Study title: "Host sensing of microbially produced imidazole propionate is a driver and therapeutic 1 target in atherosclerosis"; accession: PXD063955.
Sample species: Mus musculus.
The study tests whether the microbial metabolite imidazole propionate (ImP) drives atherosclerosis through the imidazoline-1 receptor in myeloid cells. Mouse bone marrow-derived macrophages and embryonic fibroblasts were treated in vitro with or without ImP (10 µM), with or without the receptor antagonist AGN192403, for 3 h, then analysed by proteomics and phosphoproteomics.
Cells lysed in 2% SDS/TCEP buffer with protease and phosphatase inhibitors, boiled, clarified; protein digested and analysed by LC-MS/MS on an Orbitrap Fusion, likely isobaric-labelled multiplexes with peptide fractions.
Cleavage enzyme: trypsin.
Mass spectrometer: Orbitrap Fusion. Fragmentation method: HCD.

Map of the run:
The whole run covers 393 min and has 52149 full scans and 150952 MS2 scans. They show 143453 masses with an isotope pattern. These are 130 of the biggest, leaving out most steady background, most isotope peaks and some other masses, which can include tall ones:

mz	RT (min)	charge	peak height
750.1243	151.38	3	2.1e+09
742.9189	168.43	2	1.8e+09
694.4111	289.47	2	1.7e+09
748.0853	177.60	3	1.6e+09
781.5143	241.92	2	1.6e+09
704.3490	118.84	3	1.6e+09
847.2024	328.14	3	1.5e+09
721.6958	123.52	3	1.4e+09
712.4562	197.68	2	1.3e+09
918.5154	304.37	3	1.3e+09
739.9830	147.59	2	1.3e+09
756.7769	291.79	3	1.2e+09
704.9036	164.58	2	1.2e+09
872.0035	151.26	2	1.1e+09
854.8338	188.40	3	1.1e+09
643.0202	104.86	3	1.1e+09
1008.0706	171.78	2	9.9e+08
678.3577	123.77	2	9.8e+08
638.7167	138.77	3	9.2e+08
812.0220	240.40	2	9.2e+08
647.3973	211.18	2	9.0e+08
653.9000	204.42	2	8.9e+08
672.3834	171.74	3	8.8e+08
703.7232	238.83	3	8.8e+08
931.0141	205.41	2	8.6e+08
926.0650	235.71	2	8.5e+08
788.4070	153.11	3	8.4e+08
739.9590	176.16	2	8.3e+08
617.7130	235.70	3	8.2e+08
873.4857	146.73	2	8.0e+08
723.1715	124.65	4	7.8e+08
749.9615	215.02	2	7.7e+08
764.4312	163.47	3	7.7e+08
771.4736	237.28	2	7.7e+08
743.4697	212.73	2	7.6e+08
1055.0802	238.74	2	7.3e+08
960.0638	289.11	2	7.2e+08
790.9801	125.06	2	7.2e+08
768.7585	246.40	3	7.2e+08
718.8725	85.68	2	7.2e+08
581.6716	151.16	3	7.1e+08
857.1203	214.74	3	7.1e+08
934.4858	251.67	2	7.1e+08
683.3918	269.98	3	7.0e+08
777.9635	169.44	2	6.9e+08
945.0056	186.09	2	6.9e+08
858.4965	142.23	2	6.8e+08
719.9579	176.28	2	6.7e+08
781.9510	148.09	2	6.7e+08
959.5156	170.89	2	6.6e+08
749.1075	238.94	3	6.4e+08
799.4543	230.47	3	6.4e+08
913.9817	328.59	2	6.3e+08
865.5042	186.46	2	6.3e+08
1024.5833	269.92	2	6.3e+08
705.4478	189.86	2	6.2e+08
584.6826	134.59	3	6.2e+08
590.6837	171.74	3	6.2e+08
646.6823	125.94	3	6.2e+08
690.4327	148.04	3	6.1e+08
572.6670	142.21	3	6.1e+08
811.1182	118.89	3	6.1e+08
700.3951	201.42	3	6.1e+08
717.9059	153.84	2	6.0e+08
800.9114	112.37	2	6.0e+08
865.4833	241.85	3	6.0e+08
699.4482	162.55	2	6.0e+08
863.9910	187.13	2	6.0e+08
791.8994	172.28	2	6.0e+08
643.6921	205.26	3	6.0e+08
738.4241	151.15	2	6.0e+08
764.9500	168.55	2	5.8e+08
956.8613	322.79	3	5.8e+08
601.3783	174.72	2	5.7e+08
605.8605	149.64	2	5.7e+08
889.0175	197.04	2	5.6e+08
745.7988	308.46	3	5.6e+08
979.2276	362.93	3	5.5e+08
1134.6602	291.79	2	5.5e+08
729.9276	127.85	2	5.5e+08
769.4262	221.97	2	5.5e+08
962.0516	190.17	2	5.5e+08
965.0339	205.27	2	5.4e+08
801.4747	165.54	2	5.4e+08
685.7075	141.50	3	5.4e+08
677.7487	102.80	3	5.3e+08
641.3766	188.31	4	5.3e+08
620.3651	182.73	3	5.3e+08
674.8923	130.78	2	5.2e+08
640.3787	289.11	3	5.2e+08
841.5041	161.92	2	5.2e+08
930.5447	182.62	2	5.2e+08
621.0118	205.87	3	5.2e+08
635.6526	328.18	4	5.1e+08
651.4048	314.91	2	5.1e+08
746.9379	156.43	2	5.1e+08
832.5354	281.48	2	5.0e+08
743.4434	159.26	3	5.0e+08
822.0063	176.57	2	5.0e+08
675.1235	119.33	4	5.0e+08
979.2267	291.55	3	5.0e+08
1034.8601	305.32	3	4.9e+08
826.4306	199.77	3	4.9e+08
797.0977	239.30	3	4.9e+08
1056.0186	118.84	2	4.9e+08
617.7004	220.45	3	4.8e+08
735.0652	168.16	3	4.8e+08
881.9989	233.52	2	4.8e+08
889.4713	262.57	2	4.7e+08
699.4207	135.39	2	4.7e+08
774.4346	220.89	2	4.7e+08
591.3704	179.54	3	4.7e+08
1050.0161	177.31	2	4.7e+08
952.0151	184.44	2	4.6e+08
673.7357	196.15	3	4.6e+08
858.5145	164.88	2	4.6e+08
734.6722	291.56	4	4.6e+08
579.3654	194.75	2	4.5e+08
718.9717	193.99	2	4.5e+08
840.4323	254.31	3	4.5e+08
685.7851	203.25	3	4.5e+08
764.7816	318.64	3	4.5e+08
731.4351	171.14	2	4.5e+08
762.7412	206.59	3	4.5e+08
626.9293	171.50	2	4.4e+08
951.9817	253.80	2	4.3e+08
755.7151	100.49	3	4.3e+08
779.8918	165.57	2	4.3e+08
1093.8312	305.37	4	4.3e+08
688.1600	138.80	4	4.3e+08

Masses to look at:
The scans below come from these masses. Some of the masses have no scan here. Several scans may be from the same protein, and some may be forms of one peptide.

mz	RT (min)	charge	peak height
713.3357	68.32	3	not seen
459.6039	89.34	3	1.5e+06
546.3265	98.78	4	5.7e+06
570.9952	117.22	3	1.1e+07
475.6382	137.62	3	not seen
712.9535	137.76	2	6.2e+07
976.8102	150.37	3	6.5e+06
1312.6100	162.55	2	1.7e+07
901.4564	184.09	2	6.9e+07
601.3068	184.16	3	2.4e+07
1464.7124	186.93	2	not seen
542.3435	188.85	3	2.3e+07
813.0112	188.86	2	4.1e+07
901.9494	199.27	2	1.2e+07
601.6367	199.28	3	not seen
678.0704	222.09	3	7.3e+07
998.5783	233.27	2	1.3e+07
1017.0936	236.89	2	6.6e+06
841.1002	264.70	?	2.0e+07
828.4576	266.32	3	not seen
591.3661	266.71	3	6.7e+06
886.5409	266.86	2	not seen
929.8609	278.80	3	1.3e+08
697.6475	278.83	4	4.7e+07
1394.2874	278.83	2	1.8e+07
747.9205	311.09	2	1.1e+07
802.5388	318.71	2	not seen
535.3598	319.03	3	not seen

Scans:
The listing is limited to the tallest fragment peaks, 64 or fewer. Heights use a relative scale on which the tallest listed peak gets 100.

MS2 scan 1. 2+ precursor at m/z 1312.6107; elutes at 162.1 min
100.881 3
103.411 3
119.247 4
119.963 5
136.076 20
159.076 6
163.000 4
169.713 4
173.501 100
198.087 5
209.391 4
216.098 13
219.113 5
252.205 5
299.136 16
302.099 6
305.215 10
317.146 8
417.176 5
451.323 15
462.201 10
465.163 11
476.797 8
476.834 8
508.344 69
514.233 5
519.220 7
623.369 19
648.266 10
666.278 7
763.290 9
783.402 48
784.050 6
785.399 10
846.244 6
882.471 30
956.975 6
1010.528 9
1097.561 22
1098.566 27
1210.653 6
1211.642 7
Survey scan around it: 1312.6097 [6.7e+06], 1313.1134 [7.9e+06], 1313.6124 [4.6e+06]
Annotation: 451.32 y1; 508.34 y2; 623.37 y3; 783.40 y4; 882.47 y5; 1010.53 y6; 1097.56 y7; 1210.65 y8; 159.08 b2; 216.10 b3; 317.15 b4; 666.28 b7; 198.09 b3-H2O; 299.14 b4-H2O; 462.20 b5-H2O; 519.22 b6-H2O; 648.27 b7-H2O; 763.29 b8-H2O; 302.10 internal-GED; 465.16 internal-YGED; 136.08 imm. Y; 305.22 tag ion; 1098.57 y7 iso1
First choice: TGGTYGEDLGADYNLSQVC(cam)DGK(tmtpro)
Confidence: very strong

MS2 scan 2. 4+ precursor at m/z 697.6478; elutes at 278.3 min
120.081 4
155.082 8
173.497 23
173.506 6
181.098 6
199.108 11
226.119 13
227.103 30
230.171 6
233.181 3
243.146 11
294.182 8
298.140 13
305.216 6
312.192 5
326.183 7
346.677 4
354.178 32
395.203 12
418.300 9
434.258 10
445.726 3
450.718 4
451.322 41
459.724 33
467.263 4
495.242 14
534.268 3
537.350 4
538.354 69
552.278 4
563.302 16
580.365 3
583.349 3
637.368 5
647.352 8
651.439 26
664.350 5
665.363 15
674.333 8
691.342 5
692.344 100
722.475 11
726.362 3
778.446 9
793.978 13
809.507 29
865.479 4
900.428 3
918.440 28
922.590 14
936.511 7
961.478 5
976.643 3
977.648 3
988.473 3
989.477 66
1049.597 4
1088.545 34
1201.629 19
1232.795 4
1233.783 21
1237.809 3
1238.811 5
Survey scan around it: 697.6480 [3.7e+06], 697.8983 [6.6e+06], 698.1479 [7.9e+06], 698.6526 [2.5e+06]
Annotation: 451.32 y1; 538.35 y2; 651.44 y3; 722.48 y4; 809.51 y5; 922.59 y6; 1233.78 y9; 793.98 y13++; 434.26 b1; 563.30 b2; 692.34 b3; 918.44 b5; 989.48 b6; 1088.55 b7; 1201.63 b8; 674.33 b3-H2O; 900.43 b5-H2O; 664.35 a3; 961.48 a6; 155.08 internal-PG; 181.10 internal-PT-H2O; 199.11 internal-PT; 226.12 internal-QP; 227.10 internal-EP; 294.18 internal-PTL-H2O; 298.14 internal-PEA; 312.19 internal-PTL; 354.18 internal-PGAQ; 552.28 internal-PGAQPT; 583.35 internal-PTLISA; 305.22 tag ion
First choice: (tmtpro)-EEEPEAVLPGAQPTLISAISK(tmtpro)
Confidence: very strong

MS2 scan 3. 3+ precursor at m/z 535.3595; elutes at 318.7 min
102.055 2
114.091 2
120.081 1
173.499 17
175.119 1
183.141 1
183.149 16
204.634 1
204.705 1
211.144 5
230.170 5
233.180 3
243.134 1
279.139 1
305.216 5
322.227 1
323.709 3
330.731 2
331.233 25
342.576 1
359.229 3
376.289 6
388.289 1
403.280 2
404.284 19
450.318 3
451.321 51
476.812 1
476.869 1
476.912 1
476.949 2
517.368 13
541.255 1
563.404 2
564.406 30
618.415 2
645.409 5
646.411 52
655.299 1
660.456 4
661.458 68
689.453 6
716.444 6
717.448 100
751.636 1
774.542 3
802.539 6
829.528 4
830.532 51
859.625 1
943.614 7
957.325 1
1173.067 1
Annotation: 451.32 y1; 564.41 y2; 661.46 y3; 331.23 y3++; 774.54 y4; 404.28 b1; 517.37 b2; 646.41 b3; 717.45 b4; 830.53 b5; 943.61 b6; 376.29 a1; 618.42 a3; 689.45 a4; 802.54 parent++; 183.15 internal-LP-CO; 211.14 internal-LP; 243.13 internal-LE; 102.06 imm. E; 305.22 tag ion
First choice: (tmtpro)-VLEALLPLK(tmtpro)
Confidence: very strong

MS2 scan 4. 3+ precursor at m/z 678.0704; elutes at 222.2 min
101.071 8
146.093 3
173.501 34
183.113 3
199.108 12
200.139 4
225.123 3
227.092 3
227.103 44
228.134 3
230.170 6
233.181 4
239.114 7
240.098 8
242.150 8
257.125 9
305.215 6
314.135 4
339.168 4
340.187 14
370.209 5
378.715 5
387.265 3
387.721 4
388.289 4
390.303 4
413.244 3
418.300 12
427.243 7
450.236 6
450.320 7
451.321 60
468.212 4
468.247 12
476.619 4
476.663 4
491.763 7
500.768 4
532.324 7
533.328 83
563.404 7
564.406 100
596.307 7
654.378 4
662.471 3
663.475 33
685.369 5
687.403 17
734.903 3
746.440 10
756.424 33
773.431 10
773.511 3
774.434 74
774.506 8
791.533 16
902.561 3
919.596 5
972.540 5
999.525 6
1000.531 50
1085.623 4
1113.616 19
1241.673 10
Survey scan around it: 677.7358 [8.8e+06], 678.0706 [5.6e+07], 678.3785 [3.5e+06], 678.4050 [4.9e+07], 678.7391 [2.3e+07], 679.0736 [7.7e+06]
Annotation: 451.32 y1; 564.41 y2; 663.48 y3; 791.53 y4; 919.60 y5; 418.30 b1; 533.33 b2; 687.40 b4; 774.43 b5; 1000.53 b7; 1113.62 b8; 1241.67 b9; 774.51 y4-NH3; 902.56 y5-NH3; 756.42 b5-H2O; 390.30 a1; 746.44 a5; 972.54 a7; 1085.62 a8; 199.11 internal-PE-CO; 200.14 internal-QV-CO; 227.10 internal-PE; 228.13 internal-QV; 242.15 internal-LQ; 257.13 internal-QQ; 314.14 internal-SPE; 339.17 internal-PGSP; 340.19 internal-PEL; 370.21 internal-LQQ; 468.21 internal-PGSPE; 468.25 internal-PELQ; 596.31 internal-PELQQ; 101.07 imm. Q; 305.22 tag ion
First choice: (tmtpro)-LDPGSPELQQVLK(tmtpro)
Confidence: very strong

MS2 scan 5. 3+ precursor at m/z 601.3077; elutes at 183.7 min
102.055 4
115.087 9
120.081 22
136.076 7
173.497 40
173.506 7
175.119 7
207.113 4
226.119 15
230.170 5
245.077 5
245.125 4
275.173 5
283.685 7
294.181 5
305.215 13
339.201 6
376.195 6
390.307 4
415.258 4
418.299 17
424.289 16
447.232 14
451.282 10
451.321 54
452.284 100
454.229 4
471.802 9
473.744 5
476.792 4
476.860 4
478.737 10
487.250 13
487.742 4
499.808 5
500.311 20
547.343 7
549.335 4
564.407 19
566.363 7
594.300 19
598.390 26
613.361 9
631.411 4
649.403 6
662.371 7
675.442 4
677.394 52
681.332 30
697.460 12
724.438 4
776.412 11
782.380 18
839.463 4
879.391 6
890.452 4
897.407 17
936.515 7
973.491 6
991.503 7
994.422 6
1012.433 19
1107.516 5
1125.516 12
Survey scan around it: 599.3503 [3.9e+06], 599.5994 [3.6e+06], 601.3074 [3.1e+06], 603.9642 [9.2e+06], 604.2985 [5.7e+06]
Annotation: 175.12 y1; 376.20 y3; 447.23 y4; 594.30 y5; 681.33 y6; 782.38 y7; 897.41 y8; 1012.43 y9; 1125.52 y10; 452.28 b1; 549.34 b2; 677.39 b3; 245.13 y2-NH3; 879.39 y8-H2O; 994.42 y9-H2O; 1107.52 y10-H2O; 424.29 a1; 649.40 a3; 226.12 internal-PQ; 339.20 internal-PQL; 454.23 internal-PQLD; 120.08 imm. F; 305.22 tag ion
First choice: (tmtpro)-FPQLDDTSFANSR
Confidence: very strong

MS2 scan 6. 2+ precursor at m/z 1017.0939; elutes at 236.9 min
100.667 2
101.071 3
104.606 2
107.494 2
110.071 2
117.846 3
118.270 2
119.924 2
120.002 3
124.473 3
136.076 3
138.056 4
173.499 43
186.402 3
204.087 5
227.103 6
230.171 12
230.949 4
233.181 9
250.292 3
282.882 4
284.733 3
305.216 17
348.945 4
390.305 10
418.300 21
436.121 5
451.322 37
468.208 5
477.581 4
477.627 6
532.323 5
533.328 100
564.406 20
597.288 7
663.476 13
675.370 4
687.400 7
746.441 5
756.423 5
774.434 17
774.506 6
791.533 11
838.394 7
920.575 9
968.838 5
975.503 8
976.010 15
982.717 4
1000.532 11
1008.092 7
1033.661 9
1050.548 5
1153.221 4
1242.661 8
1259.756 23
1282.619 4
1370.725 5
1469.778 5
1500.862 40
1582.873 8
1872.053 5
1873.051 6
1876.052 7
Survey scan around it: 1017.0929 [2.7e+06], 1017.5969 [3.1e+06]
Against scan 4, this peptide measures about 0.98 Da heavier. The peaks in common include scan 4's b2, b4, b5, b7, y1, y2, y3 and y4. Moved by the same mass: scan 4's b9 to 1242.66, y5 to 920.58.
Annotation: 451.32 y1; 564.41 y2; 663.48 y3; 791.53 y4; 920.58 y5; 1033.66 y6; 1259.76 y8; 1500.86 y11; 418.30 b1; 533.33 b2; 687.40 b4; 774.43 b5; 1000.53 b7; 1242.66 b9; 1370.73 b10; 1469.78 b11; 1582.87 b12; 774.51 y4-NH3; 756.42 b5-H2O; 390.31 a1; 746.44 a5; 1008.09 parent-H2O++; 227.10 internal-PE; 468.21 internal-PGSPE; 597.29 internal-PELQ(deam)Q; 101.07 imm. Q; 305.22 tag ion
First choice: (tmtpro)-LDPGSPELQ(deam)QVLK(tmtpro)
Confidence: very strong

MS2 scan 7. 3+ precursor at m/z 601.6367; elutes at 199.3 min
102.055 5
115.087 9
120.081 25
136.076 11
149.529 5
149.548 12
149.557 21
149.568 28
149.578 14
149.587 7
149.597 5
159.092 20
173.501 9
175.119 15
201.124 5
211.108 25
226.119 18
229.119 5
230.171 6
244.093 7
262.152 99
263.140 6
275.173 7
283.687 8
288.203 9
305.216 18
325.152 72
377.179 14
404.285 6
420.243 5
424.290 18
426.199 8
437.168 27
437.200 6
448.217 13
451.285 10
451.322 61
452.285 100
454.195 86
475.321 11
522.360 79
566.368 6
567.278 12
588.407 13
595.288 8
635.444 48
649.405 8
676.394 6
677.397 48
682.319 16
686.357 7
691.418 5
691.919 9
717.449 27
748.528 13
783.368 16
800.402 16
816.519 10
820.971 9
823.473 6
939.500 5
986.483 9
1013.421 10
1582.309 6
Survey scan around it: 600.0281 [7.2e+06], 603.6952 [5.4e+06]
Relative to scan 5, this peptide measures about 0.99 Da heavier. Recurring here: scan 5's b1, b3 and y1. Shifted by that mass: scan 5's y3 to 377.18, y4 to 448.22, y5 to 595.29, y6 to 682.32, y7 to 783.37.
Annotation: 175.12 y1; 262.15 y2; 377.18 y3; 448.22 y4; 595.29 y5; 682.32 y6; 783.37 y7; 1013.42 y9; 452.29 b1; 677.40 b3; 424.29 a1; 649.41 a3; 120.08 imm. F; 305.22 tag ion
First choice: (tmtpro)-FPQLDDTSFAN(deam)SR
Confidence: very strong

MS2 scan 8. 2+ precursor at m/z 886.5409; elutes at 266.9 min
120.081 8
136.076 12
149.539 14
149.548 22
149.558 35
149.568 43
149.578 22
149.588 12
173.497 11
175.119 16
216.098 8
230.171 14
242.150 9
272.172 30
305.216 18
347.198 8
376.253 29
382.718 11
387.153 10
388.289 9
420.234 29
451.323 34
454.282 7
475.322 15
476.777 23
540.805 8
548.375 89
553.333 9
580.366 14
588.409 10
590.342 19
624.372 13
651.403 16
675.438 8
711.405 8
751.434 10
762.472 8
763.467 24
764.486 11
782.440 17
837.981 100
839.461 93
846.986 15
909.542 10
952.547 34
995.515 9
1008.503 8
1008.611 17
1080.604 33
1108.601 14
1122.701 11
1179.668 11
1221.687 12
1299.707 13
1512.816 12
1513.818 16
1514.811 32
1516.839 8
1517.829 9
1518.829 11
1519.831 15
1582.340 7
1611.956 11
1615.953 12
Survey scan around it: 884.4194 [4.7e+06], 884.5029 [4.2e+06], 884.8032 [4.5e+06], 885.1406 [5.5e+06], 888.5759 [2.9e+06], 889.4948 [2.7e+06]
Annotation: 451.32 y1; 580.37 y2; 651.40 y3; 764.49 y4; 376.25 b1; 475.32 b2; 588.41 b3; 675.44 b4; 762.47 b5; 909.54 b6; 1008.61 b7; 120.08 imm. F; 305.22 tag ion
First choice: (tmtpro)-AVLSSFVLAEK(tmtpro)
Confidence: strong

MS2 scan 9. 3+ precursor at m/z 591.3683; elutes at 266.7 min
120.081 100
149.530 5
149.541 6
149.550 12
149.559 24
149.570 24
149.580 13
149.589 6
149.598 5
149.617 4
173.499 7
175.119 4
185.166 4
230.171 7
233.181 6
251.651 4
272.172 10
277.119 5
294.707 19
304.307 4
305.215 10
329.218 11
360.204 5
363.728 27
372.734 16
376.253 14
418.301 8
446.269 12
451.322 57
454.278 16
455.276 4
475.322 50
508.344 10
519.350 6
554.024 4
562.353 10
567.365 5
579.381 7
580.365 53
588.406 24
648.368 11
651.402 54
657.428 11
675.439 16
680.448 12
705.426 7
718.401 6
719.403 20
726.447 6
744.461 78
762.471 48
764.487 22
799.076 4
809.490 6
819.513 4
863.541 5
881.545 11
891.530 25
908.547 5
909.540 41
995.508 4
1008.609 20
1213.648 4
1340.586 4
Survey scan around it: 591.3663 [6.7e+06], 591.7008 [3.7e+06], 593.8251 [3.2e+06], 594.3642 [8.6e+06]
Same neutral mass as scan 8, at another charge and at about the same time. Shared peaks include scan 8's b4, b5, b6, b7, y1, y2, y3 and y4.
Annotation: 451.32 y1; 580.37 y2; 651.40 y3; 764.49 y4; 376.25 b1; 475.32 b2; 588.41 b3; 675.44 b4; 762.47 b5; 909.54 b6; 1008.61 b7; 562.35 y2-H2O; 657.43 b4-H2O; 744.46 b5-H2O; 891.53 b6-H2O; 881.55 a6; 120.08 imm. F; 305.22 tag ion
First choice: (tmtpro)-AVLSSFVLAEK(tmtpro)
Confidence: very strong

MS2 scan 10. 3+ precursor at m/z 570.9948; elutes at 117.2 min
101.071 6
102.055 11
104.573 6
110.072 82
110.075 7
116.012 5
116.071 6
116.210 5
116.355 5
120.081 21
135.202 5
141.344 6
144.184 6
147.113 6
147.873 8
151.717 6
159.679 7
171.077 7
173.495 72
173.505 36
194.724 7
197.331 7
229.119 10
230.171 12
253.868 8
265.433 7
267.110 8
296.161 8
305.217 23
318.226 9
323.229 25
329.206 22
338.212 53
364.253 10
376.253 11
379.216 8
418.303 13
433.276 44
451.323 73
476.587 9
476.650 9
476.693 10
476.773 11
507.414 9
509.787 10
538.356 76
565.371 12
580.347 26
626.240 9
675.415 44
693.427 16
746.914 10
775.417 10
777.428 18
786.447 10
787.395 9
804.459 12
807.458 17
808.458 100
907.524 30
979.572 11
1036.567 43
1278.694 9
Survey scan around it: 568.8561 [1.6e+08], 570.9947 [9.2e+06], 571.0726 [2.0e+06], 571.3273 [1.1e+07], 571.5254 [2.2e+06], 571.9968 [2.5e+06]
Annotation: 451.32 y1; 538.36 y2; 675.42 y3; 338.21 y3++; 804.46 y4; 509.79 y6++; 433.28 b1; 580.35 b2; 693.43 b3; 808.46 b4; 907.52 b5; 1036.57 b6; 329.21 y3-H2O++; 786.45 y4-H2O; 229.12 internal-LD; 267.11 internal-EH; 101.07 imm. Q; 102.06 imm. E; 110.07 imm. H; 120.08 imm. F; 305.22 tag ion
First choice: (tmtpro)-QFLDVEHSK(tmtpro)
Confidence: very strong

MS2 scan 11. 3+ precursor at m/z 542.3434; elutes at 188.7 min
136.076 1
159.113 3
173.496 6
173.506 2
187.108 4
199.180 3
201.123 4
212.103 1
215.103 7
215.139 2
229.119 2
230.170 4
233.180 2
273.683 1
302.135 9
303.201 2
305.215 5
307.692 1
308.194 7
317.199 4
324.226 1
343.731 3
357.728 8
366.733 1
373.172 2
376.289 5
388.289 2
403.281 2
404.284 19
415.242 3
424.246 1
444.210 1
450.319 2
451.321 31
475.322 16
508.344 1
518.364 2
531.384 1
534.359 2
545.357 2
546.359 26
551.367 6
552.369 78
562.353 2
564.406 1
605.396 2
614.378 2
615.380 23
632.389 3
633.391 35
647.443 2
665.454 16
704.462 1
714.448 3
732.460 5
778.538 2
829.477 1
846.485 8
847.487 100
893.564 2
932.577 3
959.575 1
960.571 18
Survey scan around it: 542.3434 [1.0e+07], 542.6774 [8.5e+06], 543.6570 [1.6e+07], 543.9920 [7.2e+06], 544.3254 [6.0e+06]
Annotation: 451.32 y1; 552.37 y2; 665.45 y3; 778.54 y4; 893.56 y5; 404.28 b1; 475.32 b2; 546.36 b3; 633.39 b4; 732.46 b5; 847.49 b6; 960.57 b7; 534.36 y2-H2O; 647.44 y3-H2O; 324.23 y3-H2O++; 615.38 b4-H2O; 714.45 b5-H2O; 829.48 b6-H2O; 376.29 a1; 518.36 a3; 605.40 a4; 704.46 a5; 932.58 a7; 159.11 internal-SV-CO; 187.11 internal-SV; 201.12 internal-DL-CO; 215.10 internal-VD; 215.14 internal-IT; 229.12 internal-DL; 302.14 internal-SVD; 373.17 internal-ASVD; 305.22 tag ion
First choice: (tmtpro)-VAASVDLITK(tmtpro)
Confidence: very strong

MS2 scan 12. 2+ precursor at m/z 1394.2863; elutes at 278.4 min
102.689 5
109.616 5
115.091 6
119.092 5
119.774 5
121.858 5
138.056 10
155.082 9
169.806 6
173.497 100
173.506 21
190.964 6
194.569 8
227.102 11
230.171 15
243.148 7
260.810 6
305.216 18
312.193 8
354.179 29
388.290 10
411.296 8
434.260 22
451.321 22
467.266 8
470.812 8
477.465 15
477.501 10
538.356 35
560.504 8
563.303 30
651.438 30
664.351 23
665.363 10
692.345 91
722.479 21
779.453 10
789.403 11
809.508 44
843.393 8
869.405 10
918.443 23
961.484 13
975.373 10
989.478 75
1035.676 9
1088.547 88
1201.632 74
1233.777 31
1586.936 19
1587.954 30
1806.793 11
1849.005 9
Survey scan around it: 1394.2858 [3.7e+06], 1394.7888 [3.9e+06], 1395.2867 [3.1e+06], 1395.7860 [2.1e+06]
The same neutral mass as scan 2, in a different charge state and at about the same time. Recurring here: that scan's b7, b8, y1, y2, y3, y4, y5 and y9.
Annotation: 451.32 y1; 538.36 y2; 651.44 y3; 722.48 y4; 809.51 y5; 1035.68 y7; 1233.78 y9; 434.26 b1; 563.30 b2; 692.35 b3; 789.40 b4; 918.44 b5; 989.48 b6; 1088.55 b7; 1201.63 b8; 664.35 a3; 961.48 a6; 155.08 internal-PG; 227.10 internal-EP; 312.19 internal-PTL; 354.18 internal-PGAQ; 305.22 tag ion
First choice: (tmtpro)-EEEPEAVLPGAQPTLISAISK(tmtpro)
Confidence: very strong

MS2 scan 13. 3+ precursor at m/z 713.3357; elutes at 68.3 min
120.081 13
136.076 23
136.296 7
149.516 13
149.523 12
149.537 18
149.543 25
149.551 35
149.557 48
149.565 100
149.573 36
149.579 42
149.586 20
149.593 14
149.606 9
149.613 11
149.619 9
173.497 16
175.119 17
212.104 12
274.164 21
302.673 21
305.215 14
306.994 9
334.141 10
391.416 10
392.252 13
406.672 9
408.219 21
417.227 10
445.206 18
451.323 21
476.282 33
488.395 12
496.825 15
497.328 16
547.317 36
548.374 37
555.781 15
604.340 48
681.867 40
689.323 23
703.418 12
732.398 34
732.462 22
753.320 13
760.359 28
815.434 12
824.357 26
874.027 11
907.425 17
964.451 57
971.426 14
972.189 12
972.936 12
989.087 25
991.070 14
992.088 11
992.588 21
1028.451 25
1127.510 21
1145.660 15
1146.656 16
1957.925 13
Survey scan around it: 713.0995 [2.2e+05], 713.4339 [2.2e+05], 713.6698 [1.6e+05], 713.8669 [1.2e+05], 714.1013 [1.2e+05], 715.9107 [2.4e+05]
Annotation: 175.12 y1; 753.32 y6; 824.36 y7; 971.43 y8; 1028.45 y9; 476.28 b2; 547.32 b3; 604.34 b4; 732.40 b5; 689.32 y6-CH4SO; 760.36 y7-CH4SO; 907.43 y8-CH4SO; 964.45 y9-CH4SO; 1127.51 y10-CH4SO; 815.43 b6-H2O; 120.08 imm. F; 136.08 imm. Y; 305.22 tag ion
First choice: (tmtpro)-GNAGQTNYGFANSTM(ox)ER
Confidence: very strong

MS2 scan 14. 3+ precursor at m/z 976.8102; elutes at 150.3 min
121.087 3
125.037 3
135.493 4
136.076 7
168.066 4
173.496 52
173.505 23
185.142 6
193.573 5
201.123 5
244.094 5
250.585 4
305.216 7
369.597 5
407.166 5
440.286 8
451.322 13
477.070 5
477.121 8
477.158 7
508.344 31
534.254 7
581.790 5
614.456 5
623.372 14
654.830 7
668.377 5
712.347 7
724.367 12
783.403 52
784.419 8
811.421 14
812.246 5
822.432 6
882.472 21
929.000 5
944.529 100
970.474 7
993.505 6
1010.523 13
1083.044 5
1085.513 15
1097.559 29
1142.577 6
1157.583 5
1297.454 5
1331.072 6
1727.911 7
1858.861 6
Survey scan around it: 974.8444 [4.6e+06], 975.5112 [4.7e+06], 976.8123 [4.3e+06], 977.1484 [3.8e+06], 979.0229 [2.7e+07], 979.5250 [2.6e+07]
Compared with scan 1, this peptide measures about 304.20 Da heavier. Recurring here: that scan's y1, y2, y3, y4, y5, y6 and y7.
Annotation: 451.32 y1; 508.34 y2; 623.37 y3; 783.40 y4; 882.47 y5; 1010.52 y6; 1097.56 y7; 784.42 b5; 1085.51 b8; 993.51 y6-NH3; 244.09 internal-GAD; 136.08 imm. Y; 305.22 tag ion
First choice: (tmtpro)-TGGTYGEDLGADYNLSQVC(cam)DGK(tmtpro)
Confidence: strong

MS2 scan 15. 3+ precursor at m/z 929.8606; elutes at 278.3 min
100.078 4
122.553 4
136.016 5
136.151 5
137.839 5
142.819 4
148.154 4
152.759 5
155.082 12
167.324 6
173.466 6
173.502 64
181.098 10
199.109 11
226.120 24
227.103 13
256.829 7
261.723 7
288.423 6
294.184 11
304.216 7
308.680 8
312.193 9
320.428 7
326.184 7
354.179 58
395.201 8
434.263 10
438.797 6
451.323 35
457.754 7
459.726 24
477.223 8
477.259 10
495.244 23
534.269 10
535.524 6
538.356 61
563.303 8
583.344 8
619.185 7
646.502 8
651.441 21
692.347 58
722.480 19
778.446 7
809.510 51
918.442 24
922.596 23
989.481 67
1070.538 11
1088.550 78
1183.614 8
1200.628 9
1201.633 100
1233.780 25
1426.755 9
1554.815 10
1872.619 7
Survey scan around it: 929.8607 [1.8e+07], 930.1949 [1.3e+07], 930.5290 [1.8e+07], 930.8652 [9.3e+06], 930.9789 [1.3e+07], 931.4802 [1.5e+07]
Same neutral mass as scan 12, in a different charge state and at about the same time. Recurring here: scan 12's b7, b8, y1, y2, y3, y4, y5 and y9.
Annotation: 451.32 y1; 538.36 y2; 651.44 y3; 722.48 y4; 809.51 y5; 922.60 y6; 1233.78 y9; 434.26 b1; 563.30 b2; 692.35 b3; 918.44 b5; 989.48 b6; 1088.55 b7; 1201.63 b8; 1426.76 b11; 1554.82 b12; 1070.54 b7-H2O; 155.08 internal-PG; 181.10 internal-PT-H2O; 199.11 internal-PT; 226.12 internal-QP; 227.10 internal-EP; 294.18 internal-PTL-H2O; 312.19 internal-PTL; 354.18 internal-PGAQ
First choice: (tmtpro)-EEEPEAVLPGAQPTLISAISK(tmtpro)
Confidence: very strong

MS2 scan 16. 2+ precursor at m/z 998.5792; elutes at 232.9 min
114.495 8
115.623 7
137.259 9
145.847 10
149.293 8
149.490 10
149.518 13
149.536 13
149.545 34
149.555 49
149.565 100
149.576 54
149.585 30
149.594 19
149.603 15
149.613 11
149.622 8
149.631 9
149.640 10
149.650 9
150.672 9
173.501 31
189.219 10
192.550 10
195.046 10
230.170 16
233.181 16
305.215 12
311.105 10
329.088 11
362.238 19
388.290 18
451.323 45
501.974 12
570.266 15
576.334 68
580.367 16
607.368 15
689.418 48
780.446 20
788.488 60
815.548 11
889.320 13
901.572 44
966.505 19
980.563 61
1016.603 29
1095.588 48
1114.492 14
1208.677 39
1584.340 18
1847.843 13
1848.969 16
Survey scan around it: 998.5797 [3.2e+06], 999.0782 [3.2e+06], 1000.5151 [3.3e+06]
Annotation: 451.32 y1; 580.37 y2; 780.45 y4; 980.56 y6; 1095.59 y7; 1208.68 y8; 362.24 b1; 576.33 b3; 689.42 b4; 788.49 b5; 901.57 b6; 1016.60 b7; 305.22 tag ion
First choice: (tmtpro)-GVDLVLN(deam)SLAEEK(tmtpro)
Confidence: very strong

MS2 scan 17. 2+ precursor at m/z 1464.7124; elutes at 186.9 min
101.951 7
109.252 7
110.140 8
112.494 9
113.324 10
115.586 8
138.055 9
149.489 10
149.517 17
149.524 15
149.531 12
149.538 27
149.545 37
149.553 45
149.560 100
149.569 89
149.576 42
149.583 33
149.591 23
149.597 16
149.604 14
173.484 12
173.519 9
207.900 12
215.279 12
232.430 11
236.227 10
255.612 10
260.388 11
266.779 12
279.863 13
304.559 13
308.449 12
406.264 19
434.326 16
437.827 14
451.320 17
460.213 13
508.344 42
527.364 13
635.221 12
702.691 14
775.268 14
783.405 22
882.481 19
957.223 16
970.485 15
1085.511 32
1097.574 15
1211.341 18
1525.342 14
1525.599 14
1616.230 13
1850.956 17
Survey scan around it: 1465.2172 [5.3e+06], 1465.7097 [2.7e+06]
Same neutral mass as scan 14, in a different charge state, but 37 min later. Shared peaks include that scan's b8, y1, y2, y4, y5 and y7.
Annotation: 451.32 y1; 508.34 y2; 783.41 y4; 882.48 y5; 1097.57 y7; 406.26 b1; 970.49 b7; 1085.51 b8
First choice: (tmtpro)-TGGTYGEDLGADYNLSQVC(cam)DGK(tmtpro)
Confidence: strong

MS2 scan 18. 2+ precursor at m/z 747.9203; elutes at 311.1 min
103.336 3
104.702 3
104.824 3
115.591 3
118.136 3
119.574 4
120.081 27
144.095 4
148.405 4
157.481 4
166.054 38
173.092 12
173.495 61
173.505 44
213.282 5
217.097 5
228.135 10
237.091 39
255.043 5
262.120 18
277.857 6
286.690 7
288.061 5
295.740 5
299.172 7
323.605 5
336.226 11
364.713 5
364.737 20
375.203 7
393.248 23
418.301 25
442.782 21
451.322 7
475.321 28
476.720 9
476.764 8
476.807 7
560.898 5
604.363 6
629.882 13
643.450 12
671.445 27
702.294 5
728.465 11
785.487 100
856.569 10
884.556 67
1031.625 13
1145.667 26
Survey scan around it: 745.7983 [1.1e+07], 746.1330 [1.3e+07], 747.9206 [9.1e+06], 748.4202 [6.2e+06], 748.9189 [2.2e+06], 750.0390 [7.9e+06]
Annotation: 166.05 y1; 237.09 y2; 418.30 b1; 475.32 b2; 671.45 b4; 728.47 b5; 785.49 b6; 884.56 b7; 1031.63 b8; 1145.67 b9; 173.09 y2-CH4SO; 643.45 a4; 228.14 internal-NL; 262.12 internal-FN; 299.17 internal-NLA; 375.20 internal-FNL; 120.08 imm. F
First choice: (tmtpro)-LGPVGGVFNLAM(ox)
Confidence: very strong

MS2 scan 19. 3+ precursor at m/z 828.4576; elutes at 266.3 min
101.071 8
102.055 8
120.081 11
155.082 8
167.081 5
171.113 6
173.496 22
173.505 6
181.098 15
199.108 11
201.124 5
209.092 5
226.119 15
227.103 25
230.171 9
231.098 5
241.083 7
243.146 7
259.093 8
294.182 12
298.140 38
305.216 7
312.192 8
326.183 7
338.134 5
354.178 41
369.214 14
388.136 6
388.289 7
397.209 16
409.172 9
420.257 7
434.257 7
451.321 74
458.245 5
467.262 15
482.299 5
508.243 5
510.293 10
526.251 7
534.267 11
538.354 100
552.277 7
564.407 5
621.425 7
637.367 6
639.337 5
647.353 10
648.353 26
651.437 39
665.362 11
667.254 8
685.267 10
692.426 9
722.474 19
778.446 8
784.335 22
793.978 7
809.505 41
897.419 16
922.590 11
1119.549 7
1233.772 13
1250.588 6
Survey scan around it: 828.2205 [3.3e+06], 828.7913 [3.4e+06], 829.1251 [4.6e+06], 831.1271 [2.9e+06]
Compared with scan 12, the neutral mass is about 304.21 Da lighter. The peaks in common include scan 12's y1, y2, y3, y4, y5 and y9. Moved by the same mass: scan 12's b2 to 259.09, b3 to 388.14, b6 to 685.27, b7 to 784.34, b8 to 897.42.
Annotation: 451.32 y1; 538.35 y2; 651.44 y3; 722.47 y4; 809.51 y5; 922.59 y6; 1233.77 y9; 793.98 y13++; 259.09 b2; 388.14 b3; 685.27 b6; 784.34 b7; 897.42 b8; 1250.59 b12; 241.08 b2-H2O; 667.25 b6-H2O; 102.06 a1; 231.10 a2; 155.08 internal-PG; 171.11 internal-AV; 181.10 internal-PT-H2O; 199.11 internal-PT; 201.12 internal-IS; 209.09 internal-EP-H2O; 226.12 internal-QP; 227.10 internal-EP; 294.18 internal-PTL-H2O; 298.14 internal-PEA; 312.19 internal-PTL; 354.18 internal-PGAQ; 397.21 internal-PEAV; 510.29 internal-PEAVL; 552.28 internal-PGAQPT; 101.07 imm. Q; 305.22 tag ion
First choice: EEEPEAVLPGAQPTLISAISK(tmtpro)
Confidence: very strong

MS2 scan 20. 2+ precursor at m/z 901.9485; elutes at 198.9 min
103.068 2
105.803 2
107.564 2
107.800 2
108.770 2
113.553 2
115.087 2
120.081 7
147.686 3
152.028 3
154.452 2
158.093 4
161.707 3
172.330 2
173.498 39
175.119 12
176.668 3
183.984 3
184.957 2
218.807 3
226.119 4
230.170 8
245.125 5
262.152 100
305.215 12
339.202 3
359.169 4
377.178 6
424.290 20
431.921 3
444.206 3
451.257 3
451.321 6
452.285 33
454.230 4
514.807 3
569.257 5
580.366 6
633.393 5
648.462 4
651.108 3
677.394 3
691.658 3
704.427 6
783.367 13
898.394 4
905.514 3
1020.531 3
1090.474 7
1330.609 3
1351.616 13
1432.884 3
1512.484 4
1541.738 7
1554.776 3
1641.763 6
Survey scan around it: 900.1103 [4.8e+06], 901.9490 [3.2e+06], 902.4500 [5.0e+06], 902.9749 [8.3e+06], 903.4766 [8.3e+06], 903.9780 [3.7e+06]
Same neutral mass as scan 7, in a different charge state and at about the same time. Recurring here: that scan's b1, b3, y1, y2, y3 and y7.
Annotation: 175.12 y1; 262.15 y2; 377.18 y3; 783.37 y7; 898.39 y8; 1351.62 y12; 452.29 b1; 677.39 b3; 905.51 b5; 1020.53 b6; 1541.74 b11; 158.09 y1-NH3; 245.13 y2-NH3; 359.17 y3-H2O; 424.29 a1; 226.12 internal-PQ; 339.20 internal-PQL; 454.23 internal-PQLD; 569.26 internal-PQLDD; 120.08 imm. F; 305.22 tag ion
First choice: (tmtpro)-FPQLDDTSFAN(deam)SR
Confidence: very strong

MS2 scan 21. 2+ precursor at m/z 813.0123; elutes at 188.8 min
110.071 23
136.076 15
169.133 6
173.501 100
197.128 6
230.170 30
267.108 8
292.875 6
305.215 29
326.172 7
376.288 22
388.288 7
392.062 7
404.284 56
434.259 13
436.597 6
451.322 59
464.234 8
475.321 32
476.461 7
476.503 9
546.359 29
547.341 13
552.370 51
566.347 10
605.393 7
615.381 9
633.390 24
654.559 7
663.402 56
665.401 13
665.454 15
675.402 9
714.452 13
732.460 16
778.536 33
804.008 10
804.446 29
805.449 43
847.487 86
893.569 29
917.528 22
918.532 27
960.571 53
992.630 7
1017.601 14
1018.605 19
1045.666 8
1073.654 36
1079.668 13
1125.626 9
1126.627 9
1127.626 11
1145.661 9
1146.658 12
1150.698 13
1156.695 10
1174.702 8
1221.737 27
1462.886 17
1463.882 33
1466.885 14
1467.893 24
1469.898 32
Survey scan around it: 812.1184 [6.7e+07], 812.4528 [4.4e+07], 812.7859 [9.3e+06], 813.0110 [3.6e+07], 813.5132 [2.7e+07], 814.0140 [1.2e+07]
Same neutral mass as scan 11, at another charge and at about the same time. The peaks in common include scan 11's b5, b6, b7, y1, y2, y3, y4 and y5.
Annotation: 451.32 y1; 552.37 y2; 665.45 y3; 778.54 y4; 893.57 y5; 992.63 y6; 1079.67 y7; 1150.70 y8; 1221.74 y9; 404.28 b1; 475.32 b2; 546.36 b3; 633.39 b4; 732.46 b5; 847.49 b6; 960.57 b7; 1073.65 b8; 1174.70 b9; 615.38 b4-H2O; 714.45 b5-H2O; 1156.70 b9-H2O; 376.29 a1; 605.39 a4; 1045.67 a8; 804.01 parent-H2O++; 305.22 tag ion
First choice: (tmtpro)-VAASVDLITK(tmtpro)
Confidence: very strong
Probable second peptide in the scan: (tmtpro)-ELQELVQYPVEHPDK(tmtpro) (3+, m/z 811.45): 547.34 b2; 566.35 y2; 663.40 y3; 675.40 b3; 804.45 b4; 917.53 b5; 1125.63 y7

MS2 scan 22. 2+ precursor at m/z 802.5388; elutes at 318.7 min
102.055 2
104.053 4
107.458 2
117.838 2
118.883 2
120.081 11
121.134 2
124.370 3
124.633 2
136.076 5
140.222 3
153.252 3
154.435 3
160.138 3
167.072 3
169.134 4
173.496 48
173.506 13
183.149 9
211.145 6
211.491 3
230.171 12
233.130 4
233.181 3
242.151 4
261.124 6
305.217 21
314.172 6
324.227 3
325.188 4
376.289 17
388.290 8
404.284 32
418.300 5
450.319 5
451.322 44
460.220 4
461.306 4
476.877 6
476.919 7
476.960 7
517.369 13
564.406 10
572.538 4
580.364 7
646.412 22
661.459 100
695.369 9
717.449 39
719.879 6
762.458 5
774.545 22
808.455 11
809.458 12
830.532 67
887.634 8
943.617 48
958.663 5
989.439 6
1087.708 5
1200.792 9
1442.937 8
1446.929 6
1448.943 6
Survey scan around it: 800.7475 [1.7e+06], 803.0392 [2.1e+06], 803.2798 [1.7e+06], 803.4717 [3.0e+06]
The same neutral mass as scan 3, at another charge and at about the same time. The peaks in common include scan 3's b3, b4, b5, b6, y1, y2, y3 and y4.
Annotation: 451.32 y1; 564.41 y2; 661.46 y3; 774.55 y4; 887.63 y5; 958.66 y6; 1087.71 y7; 1200.79 y8; 404.28 b1; 517.37 b2; 646.41 b3; 717.45 b4; 830.53 b5; 943.62 b6; 376.29 a1; 183.15 internal-LP-CO; 211.15 internal-LP; 314.17 internal-LEA; 324.23 internal-LLP; 102.06 imm. E; 305.22 tag ion
First choice: (tmtpro)-VLEALLPLK(tmtpro)
Confidence: very strong

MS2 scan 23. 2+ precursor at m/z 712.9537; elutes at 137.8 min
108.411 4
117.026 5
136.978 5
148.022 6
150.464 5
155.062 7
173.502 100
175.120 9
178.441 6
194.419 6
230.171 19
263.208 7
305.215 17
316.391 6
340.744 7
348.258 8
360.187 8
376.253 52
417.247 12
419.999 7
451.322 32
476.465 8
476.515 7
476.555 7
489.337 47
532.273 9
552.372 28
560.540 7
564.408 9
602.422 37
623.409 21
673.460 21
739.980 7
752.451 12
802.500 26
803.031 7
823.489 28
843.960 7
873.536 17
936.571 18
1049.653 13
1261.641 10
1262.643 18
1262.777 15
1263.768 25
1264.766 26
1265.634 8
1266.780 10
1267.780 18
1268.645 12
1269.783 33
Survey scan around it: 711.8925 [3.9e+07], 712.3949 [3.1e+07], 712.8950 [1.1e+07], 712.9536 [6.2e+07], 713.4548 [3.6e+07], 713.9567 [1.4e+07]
Annotation: 451.32 y1; 552.37 y2; 623.41 y3; 752.45 y4; 823.49 y5; 936.57 y6; 1049.65 y7; 376.25 b1; 489.34 b2; 602.42 b3; 673.46 b4; 802.50 b5; 873.54 b6; 348.26 a1; 305.22 tag ion
First choice: (tmtpro)-ALIAEATK(tmtpro)
Confidence: very strong

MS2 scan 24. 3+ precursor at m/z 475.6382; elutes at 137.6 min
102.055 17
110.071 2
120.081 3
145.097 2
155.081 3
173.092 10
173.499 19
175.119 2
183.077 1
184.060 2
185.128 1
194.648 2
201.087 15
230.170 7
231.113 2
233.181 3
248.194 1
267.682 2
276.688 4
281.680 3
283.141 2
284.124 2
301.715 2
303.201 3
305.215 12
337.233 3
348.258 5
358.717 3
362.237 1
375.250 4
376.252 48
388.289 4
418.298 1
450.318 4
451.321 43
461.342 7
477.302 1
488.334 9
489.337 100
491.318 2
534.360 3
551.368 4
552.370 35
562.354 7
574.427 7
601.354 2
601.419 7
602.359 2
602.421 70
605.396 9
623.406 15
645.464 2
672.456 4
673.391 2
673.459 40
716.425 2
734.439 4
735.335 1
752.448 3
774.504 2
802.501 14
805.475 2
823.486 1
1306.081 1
The same neutral mass as scan 23, in a different charge state and at about the same time. The peaks in common include scan 23's b3, b4, b5, y1, y2, y3, y4 and y5.
Annotation: 451.32 y1; 552.37 y2; 276.69 y2++; 623.41 y3; 752.45 y4; 823.49 y5; 376.25 b1; 489.34 b2; 602.42 b3; 673.46 b4; 802.50 b5; 534.36 y2-H2O; 267.68 y2-H2O++; 605.40 y3-H2O; 303.20 y3-H2O++; 734.44 y4-H2O; 805.48 y5-H2O; 348.26 a1; 461.34 a2; 574.43 a3; 645.46 a4; 774.50 a5; 145.10 internal-AT-CO; 155.08 internal-AT-H2O; 173.09 internal-AT; 183.08 internal-AE-H2O; 185.13 internal-IA; 201.09 internal-AE; 102.06 imm. E; 305.22 tag ion
First choice: (tmtpro)-ALIAEATK(tmtpro)
Confidence: very strong

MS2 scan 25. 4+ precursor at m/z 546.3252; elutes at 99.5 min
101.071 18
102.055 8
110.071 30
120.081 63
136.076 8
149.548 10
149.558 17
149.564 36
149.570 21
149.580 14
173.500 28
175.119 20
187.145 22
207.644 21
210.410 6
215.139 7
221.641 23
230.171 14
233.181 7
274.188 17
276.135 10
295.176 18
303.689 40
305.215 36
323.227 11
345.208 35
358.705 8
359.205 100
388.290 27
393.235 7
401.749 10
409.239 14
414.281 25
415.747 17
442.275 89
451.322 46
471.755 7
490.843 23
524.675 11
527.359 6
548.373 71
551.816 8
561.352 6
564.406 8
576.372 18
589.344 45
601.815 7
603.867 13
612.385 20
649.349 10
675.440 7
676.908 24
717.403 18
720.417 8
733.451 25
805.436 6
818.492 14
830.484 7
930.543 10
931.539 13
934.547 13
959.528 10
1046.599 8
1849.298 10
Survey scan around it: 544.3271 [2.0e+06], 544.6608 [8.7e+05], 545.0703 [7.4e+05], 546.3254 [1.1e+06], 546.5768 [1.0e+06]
Annotation: 451.32 y1; 548.37 y2; 490.84 y3++; 612.39 y5++; 676.91 y6++; 733.45 y7++; 442.28 b1; 221.64 b1++; 589.34 b2; 295.18 b2++; 717.40 b3; 359.21 b3++; 830.48 b4; 415.75 b4++; 959.53 b5; 601.82 b7++; 603.87 y5-NH3++; 471.76 b5-NH3++; 414.28 a1; 561.35 a2; 931.54 a5; 276.14 internal-FQ; 805.44 internal-EQDK(tmtpro); 101.07 imm. Q; 102.06 imm. E; 110.07 imm. H; 120.08 imm. F; 305.22 tag ion
First choice: (tmtpro)-HFQLEQDK(tmtpro)PK(tmtpro)
Confidence: very strong

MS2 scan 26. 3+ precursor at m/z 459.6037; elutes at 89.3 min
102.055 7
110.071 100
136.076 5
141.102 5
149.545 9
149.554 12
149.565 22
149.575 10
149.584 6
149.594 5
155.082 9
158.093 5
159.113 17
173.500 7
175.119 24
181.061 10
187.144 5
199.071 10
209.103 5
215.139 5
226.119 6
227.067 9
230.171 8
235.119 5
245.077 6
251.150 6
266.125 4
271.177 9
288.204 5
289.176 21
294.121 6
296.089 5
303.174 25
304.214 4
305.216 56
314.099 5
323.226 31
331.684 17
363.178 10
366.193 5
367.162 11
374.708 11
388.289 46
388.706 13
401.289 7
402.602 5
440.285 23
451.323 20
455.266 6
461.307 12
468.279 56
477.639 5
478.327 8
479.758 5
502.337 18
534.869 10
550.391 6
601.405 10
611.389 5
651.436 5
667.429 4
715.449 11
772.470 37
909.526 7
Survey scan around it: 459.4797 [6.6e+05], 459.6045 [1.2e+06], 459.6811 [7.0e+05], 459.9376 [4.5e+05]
Annotation: 175.12 y1; 288.20 y2; 401.29 y3; 502.34 y4; 601.41 y5; 715.45 y6; 772.47 y7; 909.53 y8; 455.27 y8++; 468.28 b1; 303.17 b2++; 331.68 b3++; 388.71 b4++; 158.09 y1-NH3; 271.18 y2-NH3; 479.76 b6-H2O++; 440.29 a1; 187.14 internal-TL-CO; 215.14 internal-TL; 110.07 imm. H; 136.08 imm. Y; 305.22 tag ion
First choice: (tmtpro)-YHGNVTLLR
Confidence: very strong

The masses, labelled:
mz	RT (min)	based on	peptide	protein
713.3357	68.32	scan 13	(tmtpro)-GNAGQTNYGFANSTM(ox)ER	Fasn
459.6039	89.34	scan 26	(tmtpro)-YHGNVTLLR	Fasn
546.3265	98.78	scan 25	(tmtpro)-HFQLEQDK(tmtpro)PK(tmtpro)	Fasn
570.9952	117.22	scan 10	(tmtpro)-QFLDVEHSK(tmtpro)	Fasn
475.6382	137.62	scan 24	(tmtpro)-ALIAEATK(tmtpro)	Fasn
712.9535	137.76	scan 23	(tmtpro)-ALIAEATK(tmtpro)	Fasn
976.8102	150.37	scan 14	(tmtpro)-TGGTYGEDLGADYNLSQVC(cam)DGK(tmtpro)	Fasn
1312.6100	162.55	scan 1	TGGTYGEDLGADYNLSQVC(cam)DGK(tmtpro)	Fasn
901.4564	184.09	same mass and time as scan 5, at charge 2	(tmtpro)-FPQLDDTSFANSR	Fasn
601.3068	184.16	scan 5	(tmtpro)-FPQLDDTSFANSR	Fasn
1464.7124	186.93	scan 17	(tmtpro)-TGGTYGEDLGADYNLSQVC(cam)DGK(tmtpro)	Fasn
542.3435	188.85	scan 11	(tmtpro)-VAASVDLITK(tmtpro)	Fasn
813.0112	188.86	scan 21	(tmtpro)-VAASVDLITK(tmtpro)	Fasn
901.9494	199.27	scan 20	(tmtpro)-FPQLDDTSFAN(deam)SR	Fasn
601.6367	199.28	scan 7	(tmtpro)-FPQLDDTSFAN(deam)SR	Fasn
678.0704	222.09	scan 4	(tmtpro)-LDPGSPELQQVLK(tmtpro)	Fasn
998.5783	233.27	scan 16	(tmtpro)-GVDLVLN(deam)SLAEEK(tmtpro)	Fasn
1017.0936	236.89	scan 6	(tmtpro)-LDPGSPELQ(deam)QVLK(tmtpro)	Fasn
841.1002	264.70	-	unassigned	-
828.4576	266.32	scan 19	EEEPEAVLPGAQPTLISAISK(tmtpro)	Fasn
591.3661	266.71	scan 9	(tmtpro)-AVLSSFVLAEK(tmtpro)	Fasn
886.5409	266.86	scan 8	(tmtpro)-AVLSSFVLAEK(tmtpro)	Fasn
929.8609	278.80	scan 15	(tmtpro)-EEEPEAVLPGAQPTLISAISK(tmtpro)	Fasn
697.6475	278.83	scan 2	(tmtpro)-EEEPEAVLPGAQPTLISAISK(tmtpro)	Fasn
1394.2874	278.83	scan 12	(tmtpro)-EEEPEAVLPGAQPTLISAISK(tmtpro)	Fasn
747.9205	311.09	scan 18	(tmtpro)-LGPVGGVFNLAM(ox)	Fasn
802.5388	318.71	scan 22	(tmtpro)-VLEALLPLK(tmtpro)	Fasn
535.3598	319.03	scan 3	(tmtpro)-VLEALLPLK(tmtpro)	Fasn

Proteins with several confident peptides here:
- Scans 1, 2, 3, 4, 5, 6, 7, 8, 9, 10, 11, 12, 13, 14, 15, 16, 17, 18, 19, 20, 21, 22, 23, 24, 25 and 26: 14 peptides of Fatty acid synthase (Fasn, P19096). These scans cover residues 1479-1491, 1509-1518, 1705-1717, 1733-1745, 1851-1871, 1947-1966, 2020-2036, 2097-2107, 2367-2384, 2390-2399, 2432-2440 and 2443-2464 of its 2504 residues.